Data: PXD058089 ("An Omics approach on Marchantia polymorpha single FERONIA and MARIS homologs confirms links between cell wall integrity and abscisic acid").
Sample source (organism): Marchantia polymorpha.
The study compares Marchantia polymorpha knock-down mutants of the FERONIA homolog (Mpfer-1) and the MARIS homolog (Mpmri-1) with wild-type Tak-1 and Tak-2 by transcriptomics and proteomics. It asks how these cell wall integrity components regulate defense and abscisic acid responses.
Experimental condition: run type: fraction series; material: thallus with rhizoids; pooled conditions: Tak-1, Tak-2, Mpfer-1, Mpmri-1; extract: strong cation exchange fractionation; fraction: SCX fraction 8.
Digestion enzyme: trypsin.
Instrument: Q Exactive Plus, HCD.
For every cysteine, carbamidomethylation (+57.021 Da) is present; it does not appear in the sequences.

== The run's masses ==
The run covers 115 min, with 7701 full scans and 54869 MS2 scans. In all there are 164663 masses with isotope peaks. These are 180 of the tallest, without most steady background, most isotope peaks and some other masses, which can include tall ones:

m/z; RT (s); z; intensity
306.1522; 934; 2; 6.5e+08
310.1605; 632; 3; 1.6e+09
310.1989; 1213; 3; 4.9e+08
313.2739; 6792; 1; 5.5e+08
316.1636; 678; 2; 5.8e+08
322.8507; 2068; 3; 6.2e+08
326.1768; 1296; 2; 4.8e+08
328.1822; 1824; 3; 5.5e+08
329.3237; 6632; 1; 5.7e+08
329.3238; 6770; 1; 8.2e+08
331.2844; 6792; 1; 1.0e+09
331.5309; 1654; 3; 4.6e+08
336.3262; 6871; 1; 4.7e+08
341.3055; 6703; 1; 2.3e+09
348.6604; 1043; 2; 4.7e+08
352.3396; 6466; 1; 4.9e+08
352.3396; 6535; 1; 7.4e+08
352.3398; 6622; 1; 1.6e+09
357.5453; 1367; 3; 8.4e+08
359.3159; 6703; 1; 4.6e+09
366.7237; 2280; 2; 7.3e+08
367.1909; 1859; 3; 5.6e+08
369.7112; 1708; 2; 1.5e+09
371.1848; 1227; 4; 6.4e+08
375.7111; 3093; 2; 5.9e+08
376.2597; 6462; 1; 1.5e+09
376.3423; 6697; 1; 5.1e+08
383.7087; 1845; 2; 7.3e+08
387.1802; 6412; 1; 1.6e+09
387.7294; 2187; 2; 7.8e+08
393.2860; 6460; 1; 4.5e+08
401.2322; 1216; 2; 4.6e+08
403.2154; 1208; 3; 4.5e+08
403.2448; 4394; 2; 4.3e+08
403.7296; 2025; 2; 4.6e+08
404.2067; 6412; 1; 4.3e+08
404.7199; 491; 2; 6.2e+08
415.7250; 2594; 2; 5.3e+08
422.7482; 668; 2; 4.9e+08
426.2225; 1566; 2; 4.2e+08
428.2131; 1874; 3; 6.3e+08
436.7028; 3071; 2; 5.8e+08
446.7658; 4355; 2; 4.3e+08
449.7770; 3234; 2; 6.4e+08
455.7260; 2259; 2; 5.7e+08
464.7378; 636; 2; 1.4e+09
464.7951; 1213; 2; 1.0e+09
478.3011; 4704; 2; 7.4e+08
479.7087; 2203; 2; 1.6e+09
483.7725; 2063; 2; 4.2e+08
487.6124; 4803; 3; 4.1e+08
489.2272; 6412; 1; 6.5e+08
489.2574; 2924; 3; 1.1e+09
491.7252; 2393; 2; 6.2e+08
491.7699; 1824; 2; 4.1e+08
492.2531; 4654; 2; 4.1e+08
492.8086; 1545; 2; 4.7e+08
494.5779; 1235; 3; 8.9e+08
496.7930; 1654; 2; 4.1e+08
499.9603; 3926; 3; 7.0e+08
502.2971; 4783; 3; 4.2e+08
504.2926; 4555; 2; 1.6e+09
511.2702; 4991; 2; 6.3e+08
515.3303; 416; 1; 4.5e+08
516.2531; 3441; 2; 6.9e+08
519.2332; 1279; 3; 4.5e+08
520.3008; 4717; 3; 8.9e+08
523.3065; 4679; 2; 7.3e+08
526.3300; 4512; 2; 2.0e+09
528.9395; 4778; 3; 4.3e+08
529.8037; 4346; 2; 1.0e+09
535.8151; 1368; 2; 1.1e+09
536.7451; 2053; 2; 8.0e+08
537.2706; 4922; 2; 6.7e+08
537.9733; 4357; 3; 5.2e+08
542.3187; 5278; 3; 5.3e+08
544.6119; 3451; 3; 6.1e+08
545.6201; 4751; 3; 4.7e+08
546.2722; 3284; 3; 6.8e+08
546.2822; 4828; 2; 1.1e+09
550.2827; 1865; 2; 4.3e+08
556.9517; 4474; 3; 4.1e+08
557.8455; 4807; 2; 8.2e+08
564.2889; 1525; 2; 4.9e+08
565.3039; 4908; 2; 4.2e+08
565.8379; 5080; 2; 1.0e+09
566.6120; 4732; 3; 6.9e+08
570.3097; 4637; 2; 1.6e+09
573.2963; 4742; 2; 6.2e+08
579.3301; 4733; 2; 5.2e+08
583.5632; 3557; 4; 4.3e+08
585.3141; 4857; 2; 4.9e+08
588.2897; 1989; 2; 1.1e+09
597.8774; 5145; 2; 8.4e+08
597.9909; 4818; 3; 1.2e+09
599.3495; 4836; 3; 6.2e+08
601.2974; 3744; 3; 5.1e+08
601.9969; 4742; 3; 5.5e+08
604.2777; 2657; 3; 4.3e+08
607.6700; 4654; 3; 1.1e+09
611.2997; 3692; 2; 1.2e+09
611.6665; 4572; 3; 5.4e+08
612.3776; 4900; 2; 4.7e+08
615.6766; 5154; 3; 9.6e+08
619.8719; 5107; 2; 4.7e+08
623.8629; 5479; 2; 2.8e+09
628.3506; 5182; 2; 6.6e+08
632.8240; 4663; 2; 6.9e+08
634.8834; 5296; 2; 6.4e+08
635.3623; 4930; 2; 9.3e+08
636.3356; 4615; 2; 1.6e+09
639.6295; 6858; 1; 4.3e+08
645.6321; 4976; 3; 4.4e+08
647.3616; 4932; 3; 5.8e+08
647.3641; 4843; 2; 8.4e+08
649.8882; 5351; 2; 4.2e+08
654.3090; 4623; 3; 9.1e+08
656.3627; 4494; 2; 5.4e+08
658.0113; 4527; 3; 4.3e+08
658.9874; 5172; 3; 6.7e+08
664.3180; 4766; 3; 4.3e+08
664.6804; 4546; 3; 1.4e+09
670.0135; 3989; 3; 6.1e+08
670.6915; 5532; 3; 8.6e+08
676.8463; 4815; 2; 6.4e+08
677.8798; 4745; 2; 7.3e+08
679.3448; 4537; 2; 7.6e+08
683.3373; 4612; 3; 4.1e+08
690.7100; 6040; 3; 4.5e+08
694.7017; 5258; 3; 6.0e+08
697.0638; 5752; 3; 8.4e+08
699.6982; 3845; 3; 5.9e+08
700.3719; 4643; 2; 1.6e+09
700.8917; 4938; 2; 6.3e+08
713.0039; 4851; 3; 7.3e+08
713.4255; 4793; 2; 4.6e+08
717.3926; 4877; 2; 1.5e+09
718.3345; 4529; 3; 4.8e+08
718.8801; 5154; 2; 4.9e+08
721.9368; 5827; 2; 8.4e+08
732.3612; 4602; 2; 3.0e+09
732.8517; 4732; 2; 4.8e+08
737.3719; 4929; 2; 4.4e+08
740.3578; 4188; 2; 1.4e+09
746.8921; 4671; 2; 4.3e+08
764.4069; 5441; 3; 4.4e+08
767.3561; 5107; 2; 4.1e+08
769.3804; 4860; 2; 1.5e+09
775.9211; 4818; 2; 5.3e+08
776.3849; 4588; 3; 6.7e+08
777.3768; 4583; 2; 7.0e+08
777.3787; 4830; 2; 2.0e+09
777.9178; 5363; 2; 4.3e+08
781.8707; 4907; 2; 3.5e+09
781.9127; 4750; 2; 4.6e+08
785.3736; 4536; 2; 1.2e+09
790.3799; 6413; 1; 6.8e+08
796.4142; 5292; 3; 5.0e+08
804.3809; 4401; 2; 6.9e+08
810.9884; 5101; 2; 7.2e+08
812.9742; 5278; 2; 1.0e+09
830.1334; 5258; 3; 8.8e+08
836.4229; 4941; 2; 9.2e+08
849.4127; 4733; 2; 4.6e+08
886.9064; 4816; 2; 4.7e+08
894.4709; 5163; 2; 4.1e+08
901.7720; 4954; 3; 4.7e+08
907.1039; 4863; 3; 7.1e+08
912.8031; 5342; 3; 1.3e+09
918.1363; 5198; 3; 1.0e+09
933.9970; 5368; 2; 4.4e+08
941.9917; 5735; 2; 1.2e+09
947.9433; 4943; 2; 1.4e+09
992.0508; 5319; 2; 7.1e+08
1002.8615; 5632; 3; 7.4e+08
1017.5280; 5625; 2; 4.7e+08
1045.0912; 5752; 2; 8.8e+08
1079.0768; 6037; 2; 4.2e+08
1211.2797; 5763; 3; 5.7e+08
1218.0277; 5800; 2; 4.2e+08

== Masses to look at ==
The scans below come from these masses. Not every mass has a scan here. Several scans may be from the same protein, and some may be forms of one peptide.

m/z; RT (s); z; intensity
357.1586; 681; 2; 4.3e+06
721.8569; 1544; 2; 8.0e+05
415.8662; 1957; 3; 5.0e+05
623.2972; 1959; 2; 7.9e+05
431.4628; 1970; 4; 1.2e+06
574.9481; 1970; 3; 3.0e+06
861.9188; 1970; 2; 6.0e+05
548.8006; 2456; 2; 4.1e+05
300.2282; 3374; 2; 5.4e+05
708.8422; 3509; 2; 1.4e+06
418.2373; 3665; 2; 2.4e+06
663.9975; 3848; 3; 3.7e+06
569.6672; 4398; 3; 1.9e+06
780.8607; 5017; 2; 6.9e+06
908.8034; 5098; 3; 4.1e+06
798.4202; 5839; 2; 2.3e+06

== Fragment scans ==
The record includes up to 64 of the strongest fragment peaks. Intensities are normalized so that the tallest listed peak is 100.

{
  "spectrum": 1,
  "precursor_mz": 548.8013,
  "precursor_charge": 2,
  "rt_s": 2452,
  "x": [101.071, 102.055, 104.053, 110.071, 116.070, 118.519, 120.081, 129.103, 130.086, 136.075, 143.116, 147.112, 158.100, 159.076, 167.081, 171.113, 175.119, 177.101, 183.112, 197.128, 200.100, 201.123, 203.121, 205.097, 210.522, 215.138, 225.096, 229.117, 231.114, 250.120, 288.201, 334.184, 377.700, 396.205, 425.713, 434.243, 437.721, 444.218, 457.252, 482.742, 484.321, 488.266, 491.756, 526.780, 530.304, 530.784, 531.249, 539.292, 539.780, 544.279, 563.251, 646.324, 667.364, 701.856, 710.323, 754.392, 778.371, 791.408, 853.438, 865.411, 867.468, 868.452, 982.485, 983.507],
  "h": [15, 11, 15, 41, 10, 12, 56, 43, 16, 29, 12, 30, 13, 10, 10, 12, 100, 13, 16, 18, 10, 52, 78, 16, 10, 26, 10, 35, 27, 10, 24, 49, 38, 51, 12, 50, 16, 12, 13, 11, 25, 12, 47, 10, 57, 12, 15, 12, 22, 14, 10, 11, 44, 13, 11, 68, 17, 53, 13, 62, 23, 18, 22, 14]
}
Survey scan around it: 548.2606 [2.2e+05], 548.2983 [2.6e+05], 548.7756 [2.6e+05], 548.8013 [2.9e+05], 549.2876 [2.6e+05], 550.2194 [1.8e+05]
Assignment: LDLSHNQLR selected as M+1, 0.99
Source protein: Geranylgeranyl transferase type-2 subunit alpha (AXG93_1774s1030, A0A176W1Q8)
Fragment assignments: 175.12 y(1); 754.39 y(6); 530.30 y(4); 201.12 a(2); 434.24 y(7)++; 334.18 y(5)++; 491.76 y(8)++; 667.36 y(5); 110.07 H immonium; 377.70 y(6)++; 229.12 b(2); 288.20 y(2); 867.47 y(7); 539.78 precursor-NH3++; 101.07 Q immonium; 539.29 precursor-H2O++; 225.10 int(SH)

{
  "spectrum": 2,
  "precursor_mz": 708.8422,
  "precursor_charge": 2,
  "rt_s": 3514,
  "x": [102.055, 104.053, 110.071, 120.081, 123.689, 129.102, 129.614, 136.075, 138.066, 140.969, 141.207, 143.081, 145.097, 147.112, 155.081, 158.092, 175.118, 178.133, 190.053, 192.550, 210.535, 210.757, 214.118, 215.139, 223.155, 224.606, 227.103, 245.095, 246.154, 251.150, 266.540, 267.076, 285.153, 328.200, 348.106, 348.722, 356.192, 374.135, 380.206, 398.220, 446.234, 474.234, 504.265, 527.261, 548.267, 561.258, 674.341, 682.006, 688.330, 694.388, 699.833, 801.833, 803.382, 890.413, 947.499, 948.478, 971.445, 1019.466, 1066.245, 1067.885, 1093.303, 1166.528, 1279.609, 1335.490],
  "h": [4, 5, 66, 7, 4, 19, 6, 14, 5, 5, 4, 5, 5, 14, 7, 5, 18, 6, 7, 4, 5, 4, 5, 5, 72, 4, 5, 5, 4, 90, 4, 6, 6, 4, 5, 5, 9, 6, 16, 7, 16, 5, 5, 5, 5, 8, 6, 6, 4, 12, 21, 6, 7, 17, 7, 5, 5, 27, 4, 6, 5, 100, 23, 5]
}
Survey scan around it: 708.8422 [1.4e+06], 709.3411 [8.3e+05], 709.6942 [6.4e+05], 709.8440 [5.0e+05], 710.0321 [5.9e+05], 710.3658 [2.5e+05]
Assignment: HLFESEIDEAAR, 0.99
Source protein: Geranylgeranyl transferase type-2 subunit alpha (AXG93_1774s1030, A0A176W1Q8)
Fragment assignments: 1166.53 y(10); 251.15 b(2); 223.16 a(2); 110.07 H immonium; 1019.47 y(9); 1279.61 y(11); 699.83 precursor-H2O++; 175.12 y(1); 890.41 y(8); 446.23 y(4); 380.21 b(3)-H2O; 561.26 y(5); 120.08 F immonium; 803.38 y(7); 398.22 b(3); 674.34 y(6); 527.26 b(4); 143.08 int(AA); 971.45 b(8); 158.09 y(1)-NH3; 102.06 E immonium; 246.15 y(2)

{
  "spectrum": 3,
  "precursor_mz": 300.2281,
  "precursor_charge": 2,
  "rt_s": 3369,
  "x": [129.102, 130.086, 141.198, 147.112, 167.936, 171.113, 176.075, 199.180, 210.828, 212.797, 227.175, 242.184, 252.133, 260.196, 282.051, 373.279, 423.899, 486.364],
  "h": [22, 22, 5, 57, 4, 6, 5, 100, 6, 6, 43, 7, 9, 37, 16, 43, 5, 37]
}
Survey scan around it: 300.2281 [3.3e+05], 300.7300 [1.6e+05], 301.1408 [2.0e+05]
Assignment: unidentified

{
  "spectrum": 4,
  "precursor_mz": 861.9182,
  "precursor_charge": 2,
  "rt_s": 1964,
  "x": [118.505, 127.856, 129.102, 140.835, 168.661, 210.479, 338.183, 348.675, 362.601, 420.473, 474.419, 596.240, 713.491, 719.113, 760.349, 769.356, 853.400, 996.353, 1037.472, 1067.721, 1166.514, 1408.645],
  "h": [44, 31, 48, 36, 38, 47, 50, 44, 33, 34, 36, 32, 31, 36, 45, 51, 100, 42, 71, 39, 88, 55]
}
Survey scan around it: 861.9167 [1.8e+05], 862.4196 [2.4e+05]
Assignment: GKENKEDVLNEEYR, 0.90
Source protein: Geranylgeranyl transferase type-2 subunit alpha (AXG93_1774s1030, A0A176W1Q8)
Fragment assignments: 853.40 precursor-NH3++; 1166.51 y(9); 1037.47 y(8); 1408.65 y(11); 769.36 y(12)++; 760.35 y(12)-H2O++

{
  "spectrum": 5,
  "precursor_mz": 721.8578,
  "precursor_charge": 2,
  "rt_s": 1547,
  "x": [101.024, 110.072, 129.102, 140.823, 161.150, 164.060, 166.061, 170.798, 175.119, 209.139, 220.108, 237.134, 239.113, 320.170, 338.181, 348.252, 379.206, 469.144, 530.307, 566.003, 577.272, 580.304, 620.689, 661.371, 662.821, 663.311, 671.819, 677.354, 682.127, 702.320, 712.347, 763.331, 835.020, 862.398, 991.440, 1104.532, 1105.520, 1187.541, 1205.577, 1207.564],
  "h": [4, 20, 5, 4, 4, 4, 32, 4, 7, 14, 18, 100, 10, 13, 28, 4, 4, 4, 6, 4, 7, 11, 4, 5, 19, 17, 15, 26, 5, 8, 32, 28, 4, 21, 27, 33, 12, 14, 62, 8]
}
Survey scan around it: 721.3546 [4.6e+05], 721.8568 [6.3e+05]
Assignment: VHTIEVGENNSSR selected as M+1, 0.99
Source protein: Uncharacterized protein (AXG93_4805s1070, A0A176VI45)
Fragment assignments: 237.13 b(2); 1205.58 y(11); 1104.53 y(10); 712.35 precursor-H2O++; 763.33 y(7); 338.18 b(3); 991.44 y(9); 862.40 y(8); 110.07 H immonium; 662.82 y(12)-H2O++; 663.31 y(12)-NH3++; 671.82 y(12)++; 209.14 a(2); 320.17 b(3)-H2O; 580.30 b(5); 239.11 int(HT); 577.27 y(5); 175.12 y(1); 661.37 b(6)-H2O

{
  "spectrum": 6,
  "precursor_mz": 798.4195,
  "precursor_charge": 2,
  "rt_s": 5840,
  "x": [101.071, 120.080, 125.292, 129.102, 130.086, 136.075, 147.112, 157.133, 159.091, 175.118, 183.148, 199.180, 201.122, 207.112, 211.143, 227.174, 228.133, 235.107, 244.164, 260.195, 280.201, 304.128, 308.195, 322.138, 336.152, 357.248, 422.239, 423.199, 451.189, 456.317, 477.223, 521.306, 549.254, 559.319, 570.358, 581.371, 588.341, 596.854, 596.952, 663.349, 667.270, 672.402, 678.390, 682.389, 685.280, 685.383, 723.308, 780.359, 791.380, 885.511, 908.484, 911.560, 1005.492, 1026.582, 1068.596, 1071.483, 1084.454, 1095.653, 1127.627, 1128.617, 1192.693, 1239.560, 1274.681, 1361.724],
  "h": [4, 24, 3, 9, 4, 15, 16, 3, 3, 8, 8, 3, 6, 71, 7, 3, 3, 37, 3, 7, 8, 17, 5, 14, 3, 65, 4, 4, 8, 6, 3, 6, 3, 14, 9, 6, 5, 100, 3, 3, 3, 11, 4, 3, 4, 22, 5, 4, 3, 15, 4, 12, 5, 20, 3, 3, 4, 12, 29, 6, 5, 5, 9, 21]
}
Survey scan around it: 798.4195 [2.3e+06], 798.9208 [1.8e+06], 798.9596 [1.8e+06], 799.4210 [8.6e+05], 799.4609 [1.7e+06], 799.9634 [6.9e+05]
Assignment: SFSFTDLLDNVPLK, 0.99
Source protein: ARID domain-containing protein (Mp_6g01030, A0AAF6BM92)
Fragment assignments: 207.11 a(2); 357.25 y(3); 235.11 b(2); 1127.63 y(10); 120.08 F immonium; 685.38 y(6); 1361.72 y(12); 1026.58 y(9); 304.13 b(3)-H2O; 147.11 y(1); 322.14 b(3); 911.56 y(8); 129.10 y(1)-H2O; 570.36 y(5); 183.15 int(PL-CO); 211.14 int(PL); 260.20 y(2); 456.32 y(4); 780.36 b(7)-H2O; 130.09 y(1)-NH3; 685.28 b(6); 667.27 b(6)-H2O; 336.15 int(SFT); 227.17 int(LL); 199.18 int(LL-CO)
Further peaks fit a co-eluting peptide: QIYPPINVLPSLSR [z=2] - 175.12 y(1); 559.32 y(5); 672.40 y(6); 885.51 y(8); 1095.65 y(10); 1192.69 y(11)

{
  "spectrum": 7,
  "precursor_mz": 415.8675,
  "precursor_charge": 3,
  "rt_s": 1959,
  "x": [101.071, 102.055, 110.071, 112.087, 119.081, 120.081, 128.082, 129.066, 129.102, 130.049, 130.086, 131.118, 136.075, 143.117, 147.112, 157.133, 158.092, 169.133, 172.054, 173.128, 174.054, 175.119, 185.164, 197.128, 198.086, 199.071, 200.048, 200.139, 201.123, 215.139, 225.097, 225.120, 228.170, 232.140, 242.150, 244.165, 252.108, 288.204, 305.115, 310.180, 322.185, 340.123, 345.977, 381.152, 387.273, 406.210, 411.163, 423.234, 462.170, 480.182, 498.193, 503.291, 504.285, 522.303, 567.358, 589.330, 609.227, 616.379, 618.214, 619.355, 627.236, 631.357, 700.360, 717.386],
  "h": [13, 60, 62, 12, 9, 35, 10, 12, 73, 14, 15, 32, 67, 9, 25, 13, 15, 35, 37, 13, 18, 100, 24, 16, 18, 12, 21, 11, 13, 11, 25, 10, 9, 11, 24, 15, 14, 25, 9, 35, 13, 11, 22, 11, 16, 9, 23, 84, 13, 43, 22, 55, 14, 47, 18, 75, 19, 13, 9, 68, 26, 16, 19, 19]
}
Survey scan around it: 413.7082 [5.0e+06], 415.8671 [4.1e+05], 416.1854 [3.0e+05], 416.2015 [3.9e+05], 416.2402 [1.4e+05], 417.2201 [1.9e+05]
Assignment: HSDASEPVTFR, 0.99
Source protein: Uncharacterized protein (AXG93_4805s1070, A0A176VI45)
Fragment assignments: 175.12 y(1); 423.23 y(3); 619.36 y(5); 110.07 H immonium; 102.06 E immonium; 522.30 y(4); 480.18 b(5)-H2O; 310.18 y(5)++; 120.08 F immonium; 169.13 int(PV-CO); 627.24 b(6); 225.10 b(2); 411.16 b(4); 498.19 b(5); 609.23 b(6)-H2O; 197.13 int(PV); 158.09 y(1)-NH3; 322.19 y(2); 173.13 int(VT-CO); 201.12 int(VT); 112.09 R-NH3 immonium; 340.12 b(3); 305.12 b(6)-H2O++; 406.21 y(3)-NH3

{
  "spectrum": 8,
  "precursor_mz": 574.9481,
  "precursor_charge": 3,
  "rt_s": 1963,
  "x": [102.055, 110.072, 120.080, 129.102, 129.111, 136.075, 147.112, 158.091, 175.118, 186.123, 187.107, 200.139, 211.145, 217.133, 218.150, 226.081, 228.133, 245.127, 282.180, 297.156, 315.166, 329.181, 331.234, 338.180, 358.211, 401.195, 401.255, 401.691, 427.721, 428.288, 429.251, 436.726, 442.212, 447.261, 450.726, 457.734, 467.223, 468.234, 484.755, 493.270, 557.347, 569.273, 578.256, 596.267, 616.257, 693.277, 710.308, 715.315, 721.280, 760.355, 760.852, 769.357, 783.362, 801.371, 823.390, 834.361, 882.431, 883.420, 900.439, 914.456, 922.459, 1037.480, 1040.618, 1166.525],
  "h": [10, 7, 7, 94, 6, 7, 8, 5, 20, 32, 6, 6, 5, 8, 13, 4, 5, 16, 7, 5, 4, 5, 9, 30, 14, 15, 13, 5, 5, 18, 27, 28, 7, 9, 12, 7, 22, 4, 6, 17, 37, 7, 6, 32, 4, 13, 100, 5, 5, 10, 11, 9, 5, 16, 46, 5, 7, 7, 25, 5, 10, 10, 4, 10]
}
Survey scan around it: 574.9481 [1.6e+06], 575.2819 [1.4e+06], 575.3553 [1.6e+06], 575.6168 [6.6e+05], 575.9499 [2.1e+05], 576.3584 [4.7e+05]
The same neutral mass as scan 4, at another charge and at about the same time. Recurring here: that scan's y(8), y(9) and y(12)++.
Assignment: GKENKEDVLNEEYR, 0.99
Source protein: Geranylgeranyl transferase type-2 subunit alpha (AXG93_1774s1030, A0A176W1Q8)
Fragment assignments: 710.31 y(5); 823.39 y(6); 596.27 y(4); 186.12 b(2); 338.18 y(2); 900.44 b(8); 467.22 y(3); 175.12 y(1); 801.37 b(7); 693.28 y(5)-NH3; 450.73 b(8)++; 760.85 y(12)-H2O++ isotope; 1037.48 y(8); 922.46 y(7); 1166.53 y(9); 760.36 y(12)-H2O++; 102.06 E immonium; 769.36 y(12)++; 882.43 b(8)-H2O; 883.42 b(8)-NH3; 136.08 Y immonium; 569.27 precursor-NH3+++; 442.21 b(8)-NH3++; 200.14 int(LN-CO); 578.26 y(4)-H2O; 129.11 R immonium; 228.13 int(LN); 297.16 b(3)-H2O; 783.36 b(7)-H2O; 158.09 y(1)-NH3; 315.17 b(3)

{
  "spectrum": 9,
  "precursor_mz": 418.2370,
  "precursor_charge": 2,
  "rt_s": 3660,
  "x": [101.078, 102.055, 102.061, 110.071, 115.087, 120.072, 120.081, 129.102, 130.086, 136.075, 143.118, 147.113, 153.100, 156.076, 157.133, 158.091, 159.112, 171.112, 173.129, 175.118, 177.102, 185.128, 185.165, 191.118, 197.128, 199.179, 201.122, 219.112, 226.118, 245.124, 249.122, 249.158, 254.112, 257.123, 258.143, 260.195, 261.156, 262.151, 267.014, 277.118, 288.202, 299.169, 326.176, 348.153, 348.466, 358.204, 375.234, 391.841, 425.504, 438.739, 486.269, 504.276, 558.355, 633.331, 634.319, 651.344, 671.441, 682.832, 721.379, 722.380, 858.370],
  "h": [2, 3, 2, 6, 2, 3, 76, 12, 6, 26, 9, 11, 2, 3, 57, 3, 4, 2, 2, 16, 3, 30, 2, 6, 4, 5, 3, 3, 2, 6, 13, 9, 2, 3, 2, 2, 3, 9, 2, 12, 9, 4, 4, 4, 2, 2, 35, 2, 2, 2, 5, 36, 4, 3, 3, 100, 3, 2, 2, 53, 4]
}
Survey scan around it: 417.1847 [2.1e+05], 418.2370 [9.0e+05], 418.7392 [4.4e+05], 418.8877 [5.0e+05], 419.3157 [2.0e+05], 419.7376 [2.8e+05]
Assignment: LAFEISR, 0.99
Source protein: carnosine N-methyltransferase (AXG93_3822s1430, A0A176WM30)
Fragment assignments: 651.34 y(5); 120.08 F immonium; 157.13 a(2); 722.38 y(6); 504.28 y(4); 375.23 y(3); 185.13 b(2); 175.12 y(1); 249.12 int(FE-CO); 277.12 int(FE); 262.15 y(2); 245.12 y(2)-NH3; 191.12 int(AF-CO); 486.27 y(4)-H2O; 348.15 int(AFE); 326.18 y(5)++; 201.12 int(IS); 102.06 E immonium; 633.33 y(5)-H2O; 219.11 int(AF); 634.32 y(5)-NH3; 158.09 y(1)-NH3; 173.13 int(IS-CO); 358.20 y(3)-NH3

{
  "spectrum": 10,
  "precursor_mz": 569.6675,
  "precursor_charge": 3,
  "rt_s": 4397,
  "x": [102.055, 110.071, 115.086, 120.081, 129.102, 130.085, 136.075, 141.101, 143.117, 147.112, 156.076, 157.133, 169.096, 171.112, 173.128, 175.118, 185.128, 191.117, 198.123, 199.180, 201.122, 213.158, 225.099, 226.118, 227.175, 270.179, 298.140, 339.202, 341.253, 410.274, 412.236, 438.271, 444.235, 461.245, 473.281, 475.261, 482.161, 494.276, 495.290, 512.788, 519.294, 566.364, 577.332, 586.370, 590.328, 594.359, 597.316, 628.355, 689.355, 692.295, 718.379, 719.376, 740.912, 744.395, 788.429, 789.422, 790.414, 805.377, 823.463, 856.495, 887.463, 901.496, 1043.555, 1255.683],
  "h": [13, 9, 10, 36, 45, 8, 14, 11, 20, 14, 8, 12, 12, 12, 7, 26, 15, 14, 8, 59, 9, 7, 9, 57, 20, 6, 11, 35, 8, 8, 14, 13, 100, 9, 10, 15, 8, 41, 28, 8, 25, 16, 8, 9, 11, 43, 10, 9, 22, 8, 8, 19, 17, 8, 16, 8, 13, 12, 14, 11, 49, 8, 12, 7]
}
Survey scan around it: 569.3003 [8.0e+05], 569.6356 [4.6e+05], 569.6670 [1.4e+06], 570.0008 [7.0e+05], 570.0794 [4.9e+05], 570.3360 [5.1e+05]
Assignment: LIPQLVGVPAEAPM(ox)KK, 0.99
Source protein: Uncharacterized protein (AXG93_1200s1020, A0A176WLQ7)
Fragment assignments: 444.24 y(8)++; 199.18 a(2); 887.46 y(8); 129.10 y(1)-H2O; 594.36 int(PQLVGV); 494.28 y(14)+++; 339.20 int(IPQ); 495.29 int(PQLVG); 519.29 y(4); 227.18 b(2); 719.38 y(6); 740.91 y(14)++; 823.46 y(8)-CH4SO; 147.11 y(1); 412.24 y(8)-CH4SO++; 790.41 y(7); 438.27 int(PQLV); 102.06 E immonium; 1043.56 y(10); 298.14 int(PAE); 590.33 y(5); 628.36 y(12)++; 130.09 y(1)-NH3; 270.18 int(LVG)

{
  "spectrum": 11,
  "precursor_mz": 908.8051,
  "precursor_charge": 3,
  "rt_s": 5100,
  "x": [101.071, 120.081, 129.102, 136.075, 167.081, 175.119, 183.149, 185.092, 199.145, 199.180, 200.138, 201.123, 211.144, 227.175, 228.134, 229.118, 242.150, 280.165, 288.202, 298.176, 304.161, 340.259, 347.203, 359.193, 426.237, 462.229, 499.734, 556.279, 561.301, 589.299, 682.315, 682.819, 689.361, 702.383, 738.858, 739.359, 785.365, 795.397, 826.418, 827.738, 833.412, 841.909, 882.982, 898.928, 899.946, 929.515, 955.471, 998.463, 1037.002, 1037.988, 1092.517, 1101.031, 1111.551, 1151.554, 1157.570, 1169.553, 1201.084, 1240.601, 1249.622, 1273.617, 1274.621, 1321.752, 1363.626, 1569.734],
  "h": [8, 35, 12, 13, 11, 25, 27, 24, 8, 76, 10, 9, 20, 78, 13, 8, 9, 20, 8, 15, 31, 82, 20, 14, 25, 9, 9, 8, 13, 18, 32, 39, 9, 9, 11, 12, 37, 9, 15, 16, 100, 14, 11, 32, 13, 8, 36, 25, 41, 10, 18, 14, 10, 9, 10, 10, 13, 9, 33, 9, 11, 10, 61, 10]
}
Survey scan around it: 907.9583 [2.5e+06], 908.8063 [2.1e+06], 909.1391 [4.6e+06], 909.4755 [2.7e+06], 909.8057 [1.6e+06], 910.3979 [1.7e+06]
Assignment: LIPSLQYLNISQNEIGDHQVDATR, 0.99
Source protein: Geranylgeranyl transferase type-2 subunit alpha (AXG93_1774s1030, A0A176W1Q8)
Fragment assignments: 833.41 y(22)+++; 227.18 b(2); 199.18 a(2); 1037.00 y(18)++; 785.37 y(14)++; 955.47 y(17)++; 1249.62 y(22)++; 898.93 y(16)++; 183.15 int(IP-CO); 426.24 int(PSLQ); 998.46 y(9); 175.12 y(1); 185.09 int(PS); 280.17 int(IPS-H2O); 347.20 y(3); 211.14 int(IP); 1092.52 y(19)-NH3++; 589.30 int(PSLQY); 298.18 int(IPS); 826.42 y(7); 1101.03 y(19)++; 841.91 y(15)++; 561.30 y(5); 136.08 Y immonium; 1201.08 y(21)++; 228.13 int(LN); 167.08 int(PS-H2O); 200.14 int(LN-CO); 1569.73 y(14); 1157.57 y(20)++; 1111.55 y(10); 462.23 y(4); 702.38 int(PSLQYL); 689.36 y(6); 499.73 y(9)++; 1240.60 y(11); 242.15 int(LQ); 201.12 int(SL); 556.28 y(10)++; 101.07 Q immonium

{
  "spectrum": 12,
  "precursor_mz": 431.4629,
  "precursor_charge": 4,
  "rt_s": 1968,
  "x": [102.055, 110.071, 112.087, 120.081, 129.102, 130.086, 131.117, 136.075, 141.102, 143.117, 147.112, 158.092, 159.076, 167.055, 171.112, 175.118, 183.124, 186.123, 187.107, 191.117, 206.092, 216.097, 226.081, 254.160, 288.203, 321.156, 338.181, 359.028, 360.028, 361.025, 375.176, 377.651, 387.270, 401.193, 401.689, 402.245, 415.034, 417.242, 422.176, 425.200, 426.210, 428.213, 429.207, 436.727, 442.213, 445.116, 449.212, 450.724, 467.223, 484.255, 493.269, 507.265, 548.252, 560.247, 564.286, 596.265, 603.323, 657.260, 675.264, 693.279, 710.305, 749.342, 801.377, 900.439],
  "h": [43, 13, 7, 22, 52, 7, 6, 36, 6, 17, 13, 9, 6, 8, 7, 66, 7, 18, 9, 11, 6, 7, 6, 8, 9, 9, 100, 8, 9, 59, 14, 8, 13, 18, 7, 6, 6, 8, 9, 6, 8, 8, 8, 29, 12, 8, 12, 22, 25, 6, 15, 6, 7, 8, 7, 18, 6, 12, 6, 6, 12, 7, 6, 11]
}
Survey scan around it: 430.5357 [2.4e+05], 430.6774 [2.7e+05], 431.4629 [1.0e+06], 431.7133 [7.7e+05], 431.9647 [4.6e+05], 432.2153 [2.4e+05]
The same neutral mass as scan 8, at another charge and at about the same time. The peaks in common include scan 8's b(7), b(8), b(8)++, y(1), y(2), y(3), y(4) and y(5).
Assignment: GKENKEDVLNEEYR, 0.99
Source protein: Geranylgeranyl transferase type-2 subunit alpha (AXG93_1774s1030, A0A176W1Q8)
Fragment assignments: 338.18 y(2); 175.12 y(1); 102.06 E immonium; 136.08 Y immonium; 467.22 y(3); 450.72 b(8)++; 596.27 y(4); 186.12 b(2); 401.19 b(7)++; 442.21 b(8)-NH3++; 710.31 y(5); 449.21 y(3)-H2O; 900.44 b(8); 158.09 y(1)-NH3; 321.16 y(2)-NH3; 429.21 b(4); 564.29 b(10)++; 112.09 R-NH3 immonium; 801.38 b(7); 507.27 b(9)++; 693.28 y(5)-NH3

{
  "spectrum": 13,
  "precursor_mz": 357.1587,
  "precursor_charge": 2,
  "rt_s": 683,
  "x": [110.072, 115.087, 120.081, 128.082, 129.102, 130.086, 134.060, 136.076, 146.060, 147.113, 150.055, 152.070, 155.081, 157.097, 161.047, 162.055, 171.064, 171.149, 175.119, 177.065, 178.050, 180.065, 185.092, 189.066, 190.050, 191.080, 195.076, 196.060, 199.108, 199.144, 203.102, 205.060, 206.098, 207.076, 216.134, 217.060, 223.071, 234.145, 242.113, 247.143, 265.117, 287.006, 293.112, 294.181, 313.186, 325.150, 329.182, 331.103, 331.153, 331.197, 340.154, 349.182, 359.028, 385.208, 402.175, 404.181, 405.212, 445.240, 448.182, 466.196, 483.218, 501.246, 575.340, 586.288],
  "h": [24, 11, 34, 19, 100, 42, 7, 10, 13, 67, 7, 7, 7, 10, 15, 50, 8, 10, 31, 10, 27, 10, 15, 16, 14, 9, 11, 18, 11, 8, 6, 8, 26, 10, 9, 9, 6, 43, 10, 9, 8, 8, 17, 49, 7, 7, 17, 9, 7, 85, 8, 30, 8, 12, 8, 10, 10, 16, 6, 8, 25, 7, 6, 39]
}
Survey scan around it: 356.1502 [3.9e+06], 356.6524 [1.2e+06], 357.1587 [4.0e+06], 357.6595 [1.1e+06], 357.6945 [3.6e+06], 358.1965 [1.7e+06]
Assignment: no peptide assigned

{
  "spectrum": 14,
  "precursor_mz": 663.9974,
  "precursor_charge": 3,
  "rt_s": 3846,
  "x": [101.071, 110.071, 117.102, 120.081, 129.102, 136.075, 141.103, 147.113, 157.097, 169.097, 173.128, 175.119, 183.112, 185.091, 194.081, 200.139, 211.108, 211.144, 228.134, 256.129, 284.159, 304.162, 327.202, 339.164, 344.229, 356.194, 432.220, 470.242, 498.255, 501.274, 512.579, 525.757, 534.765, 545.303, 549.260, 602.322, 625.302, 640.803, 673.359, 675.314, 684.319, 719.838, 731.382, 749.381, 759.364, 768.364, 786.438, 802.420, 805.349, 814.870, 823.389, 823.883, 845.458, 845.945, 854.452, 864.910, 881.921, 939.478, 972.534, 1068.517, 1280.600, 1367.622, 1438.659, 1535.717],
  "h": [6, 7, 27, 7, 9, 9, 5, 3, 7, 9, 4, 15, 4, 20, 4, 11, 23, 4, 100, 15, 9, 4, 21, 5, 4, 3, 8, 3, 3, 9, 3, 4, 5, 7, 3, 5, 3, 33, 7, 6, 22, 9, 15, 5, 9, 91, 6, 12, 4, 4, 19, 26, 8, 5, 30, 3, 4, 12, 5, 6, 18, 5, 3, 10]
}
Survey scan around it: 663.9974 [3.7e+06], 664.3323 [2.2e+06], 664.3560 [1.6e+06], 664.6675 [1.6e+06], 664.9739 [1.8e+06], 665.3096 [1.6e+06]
Assignment: VQVQPASPDEHAWLQER, 0.99
Source protein: Uncharacterized protein (AXG93_1200s1020, A0A176WLQ7)
Fragment assignments: 228.13 b(2); 768.36 y(13)++; 640.80 y(10)++; 823.88 y(14)-NH3++; 211.11 b(2)-NH3; 684.32 y(11)++; 327.20 b(3); 185.09 int(SP); 823.39 y(14)-H2O++; 1280.60 y(10); 731.38 y(5); 175.12 y(1); 256.13 int(PAS); 939.48 y(7); 802.42 y(6); 200.14 a(2); 1535.72 y(13); 719.84 y(12)++; 169.10 int(PA); 759.36 y(13)-H2O++; 432.22 y(3); 157.10 int(SP-CO); 110.07 H immonium; 545.30 y(4); 101.07 Q immonium; 1068.52 y(8); 675.31 y(11)-H2O++; 1367.62 y(11); 534.77 y(8)++; 141.10 int(PA-CO); 304.16 y(2); 881.92 y(15)++; 525.76 y(8)-H2O++; 470.24 y(7)++; 356.19 int(QVQ); 1438.66 y(12)

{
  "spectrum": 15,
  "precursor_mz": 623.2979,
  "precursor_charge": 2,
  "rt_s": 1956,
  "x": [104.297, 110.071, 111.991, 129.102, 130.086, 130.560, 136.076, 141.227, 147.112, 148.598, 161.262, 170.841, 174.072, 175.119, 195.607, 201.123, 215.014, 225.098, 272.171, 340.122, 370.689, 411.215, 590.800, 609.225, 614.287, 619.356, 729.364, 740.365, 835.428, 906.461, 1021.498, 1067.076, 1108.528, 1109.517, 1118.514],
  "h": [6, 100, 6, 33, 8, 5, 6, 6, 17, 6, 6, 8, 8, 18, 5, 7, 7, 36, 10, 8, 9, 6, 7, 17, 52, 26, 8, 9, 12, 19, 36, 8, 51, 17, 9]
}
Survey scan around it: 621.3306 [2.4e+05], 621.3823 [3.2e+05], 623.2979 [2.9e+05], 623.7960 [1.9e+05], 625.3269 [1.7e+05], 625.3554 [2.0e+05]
Same neutral mass as scan 7, at another charge and at about the same time. Recurring here: scan 7's b(2), b(3), y(1) and y(5).
Assignment: HSDASEPVTFR, 0.99
Source protein: Uncharacterized protein (AXG93_4805s1070, A0A176VI45)
Fragment assignments: 110.07 H immonium; 614.29 precursor-H2O++; 1108.53 y(10); 225.10 b(2); 1021.50 y(9); 619.36 y(5); 906.46 y(8); 175.12 y(1); 609.23 b(6)-H2O; 835.43 y(7); 340.12 b(3); 201.12 int(VT)

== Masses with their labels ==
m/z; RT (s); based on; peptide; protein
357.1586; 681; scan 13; unassigned; -
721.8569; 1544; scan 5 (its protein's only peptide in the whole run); VHTIEVGENNSSR selected as M+1; Uncharacterized protein (A0A176VI45) (rests on one peptide)
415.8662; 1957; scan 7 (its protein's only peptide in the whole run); HSDASEPVTFR; Uncharacterized protein (A0A176VI45) (rests on one peptide)
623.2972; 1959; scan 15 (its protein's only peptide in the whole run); HSDASEPVTFR; Uncharacterized protein (A0A176VI45) (rests on one peptide)
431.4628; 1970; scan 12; GKENKEDVLNEEYR; Geranylgeranyl transferase type-2 subunit alpha (A0A176W1Q8)
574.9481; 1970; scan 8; GKENKEDVLNEEYR; Geranylgeranyl transferase type-2 subunit alpha (A0A176W1Q8)
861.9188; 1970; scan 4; GKENKEDVLNEEYR; Geranylgeranyl transferase type-2 subunit alpha (A0A176W1Q8)
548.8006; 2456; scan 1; LDLSHNQLR selected as M+1; Geranylgeranyl transferase type-2 subunit alpha (A0A176W1Q8)
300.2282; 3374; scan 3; unassigned; -
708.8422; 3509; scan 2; HLFESEIDEAAR; Geranylgeranyl transferase type-2 subunit alpha (A0A176W1Q8)
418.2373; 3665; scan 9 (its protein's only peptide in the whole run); LAFEISR; carnosine N-methyltransferase (A0A176WM30) (rests on one peptide)
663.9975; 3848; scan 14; VQVQPASPDEHAWLQER; Uncharacterized protein (A0A176WLQ7)
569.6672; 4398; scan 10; LIPQLVGVPAEAPM(ox)KK; Uncharacterized protein (A0A176WLQ7)
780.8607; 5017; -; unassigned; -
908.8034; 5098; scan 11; LIPSLQYLNISQNEIGDHQVDATR; Geranylgeranyl transferase type-2 subunit alpha (A0A176W1Q8)
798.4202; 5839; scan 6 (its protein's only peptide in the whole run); SFSFTDLLDNVPLK; ARID domain-containing protein (A0AAF6BM92) (rests on one peptide)

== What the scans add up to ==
- Scans 1, 2, 4, 8, 11 and 12: 4 peptides of Geranylgeranyl transferase type-2 subunit alpha (AXG93_1774s1030, A0A176W1Q8). These scans cover residues 72-83, 191-204, 547-555 and 587-610 of its 685 residues.
- Scans 5, 7 and 15: 2 peptides of Uncharacterized protein (AXG93_4805s1070, A0A176VI45). These scans cover residues 1359-1371 and 1948-1958 of its 2283 residues.
- Scans 10 and 14: 2 peptides of Uncharacterized protein (AXG93_1200s1020, A0A176WLQ7). These scans cover residues 107-139 of its 330 residues.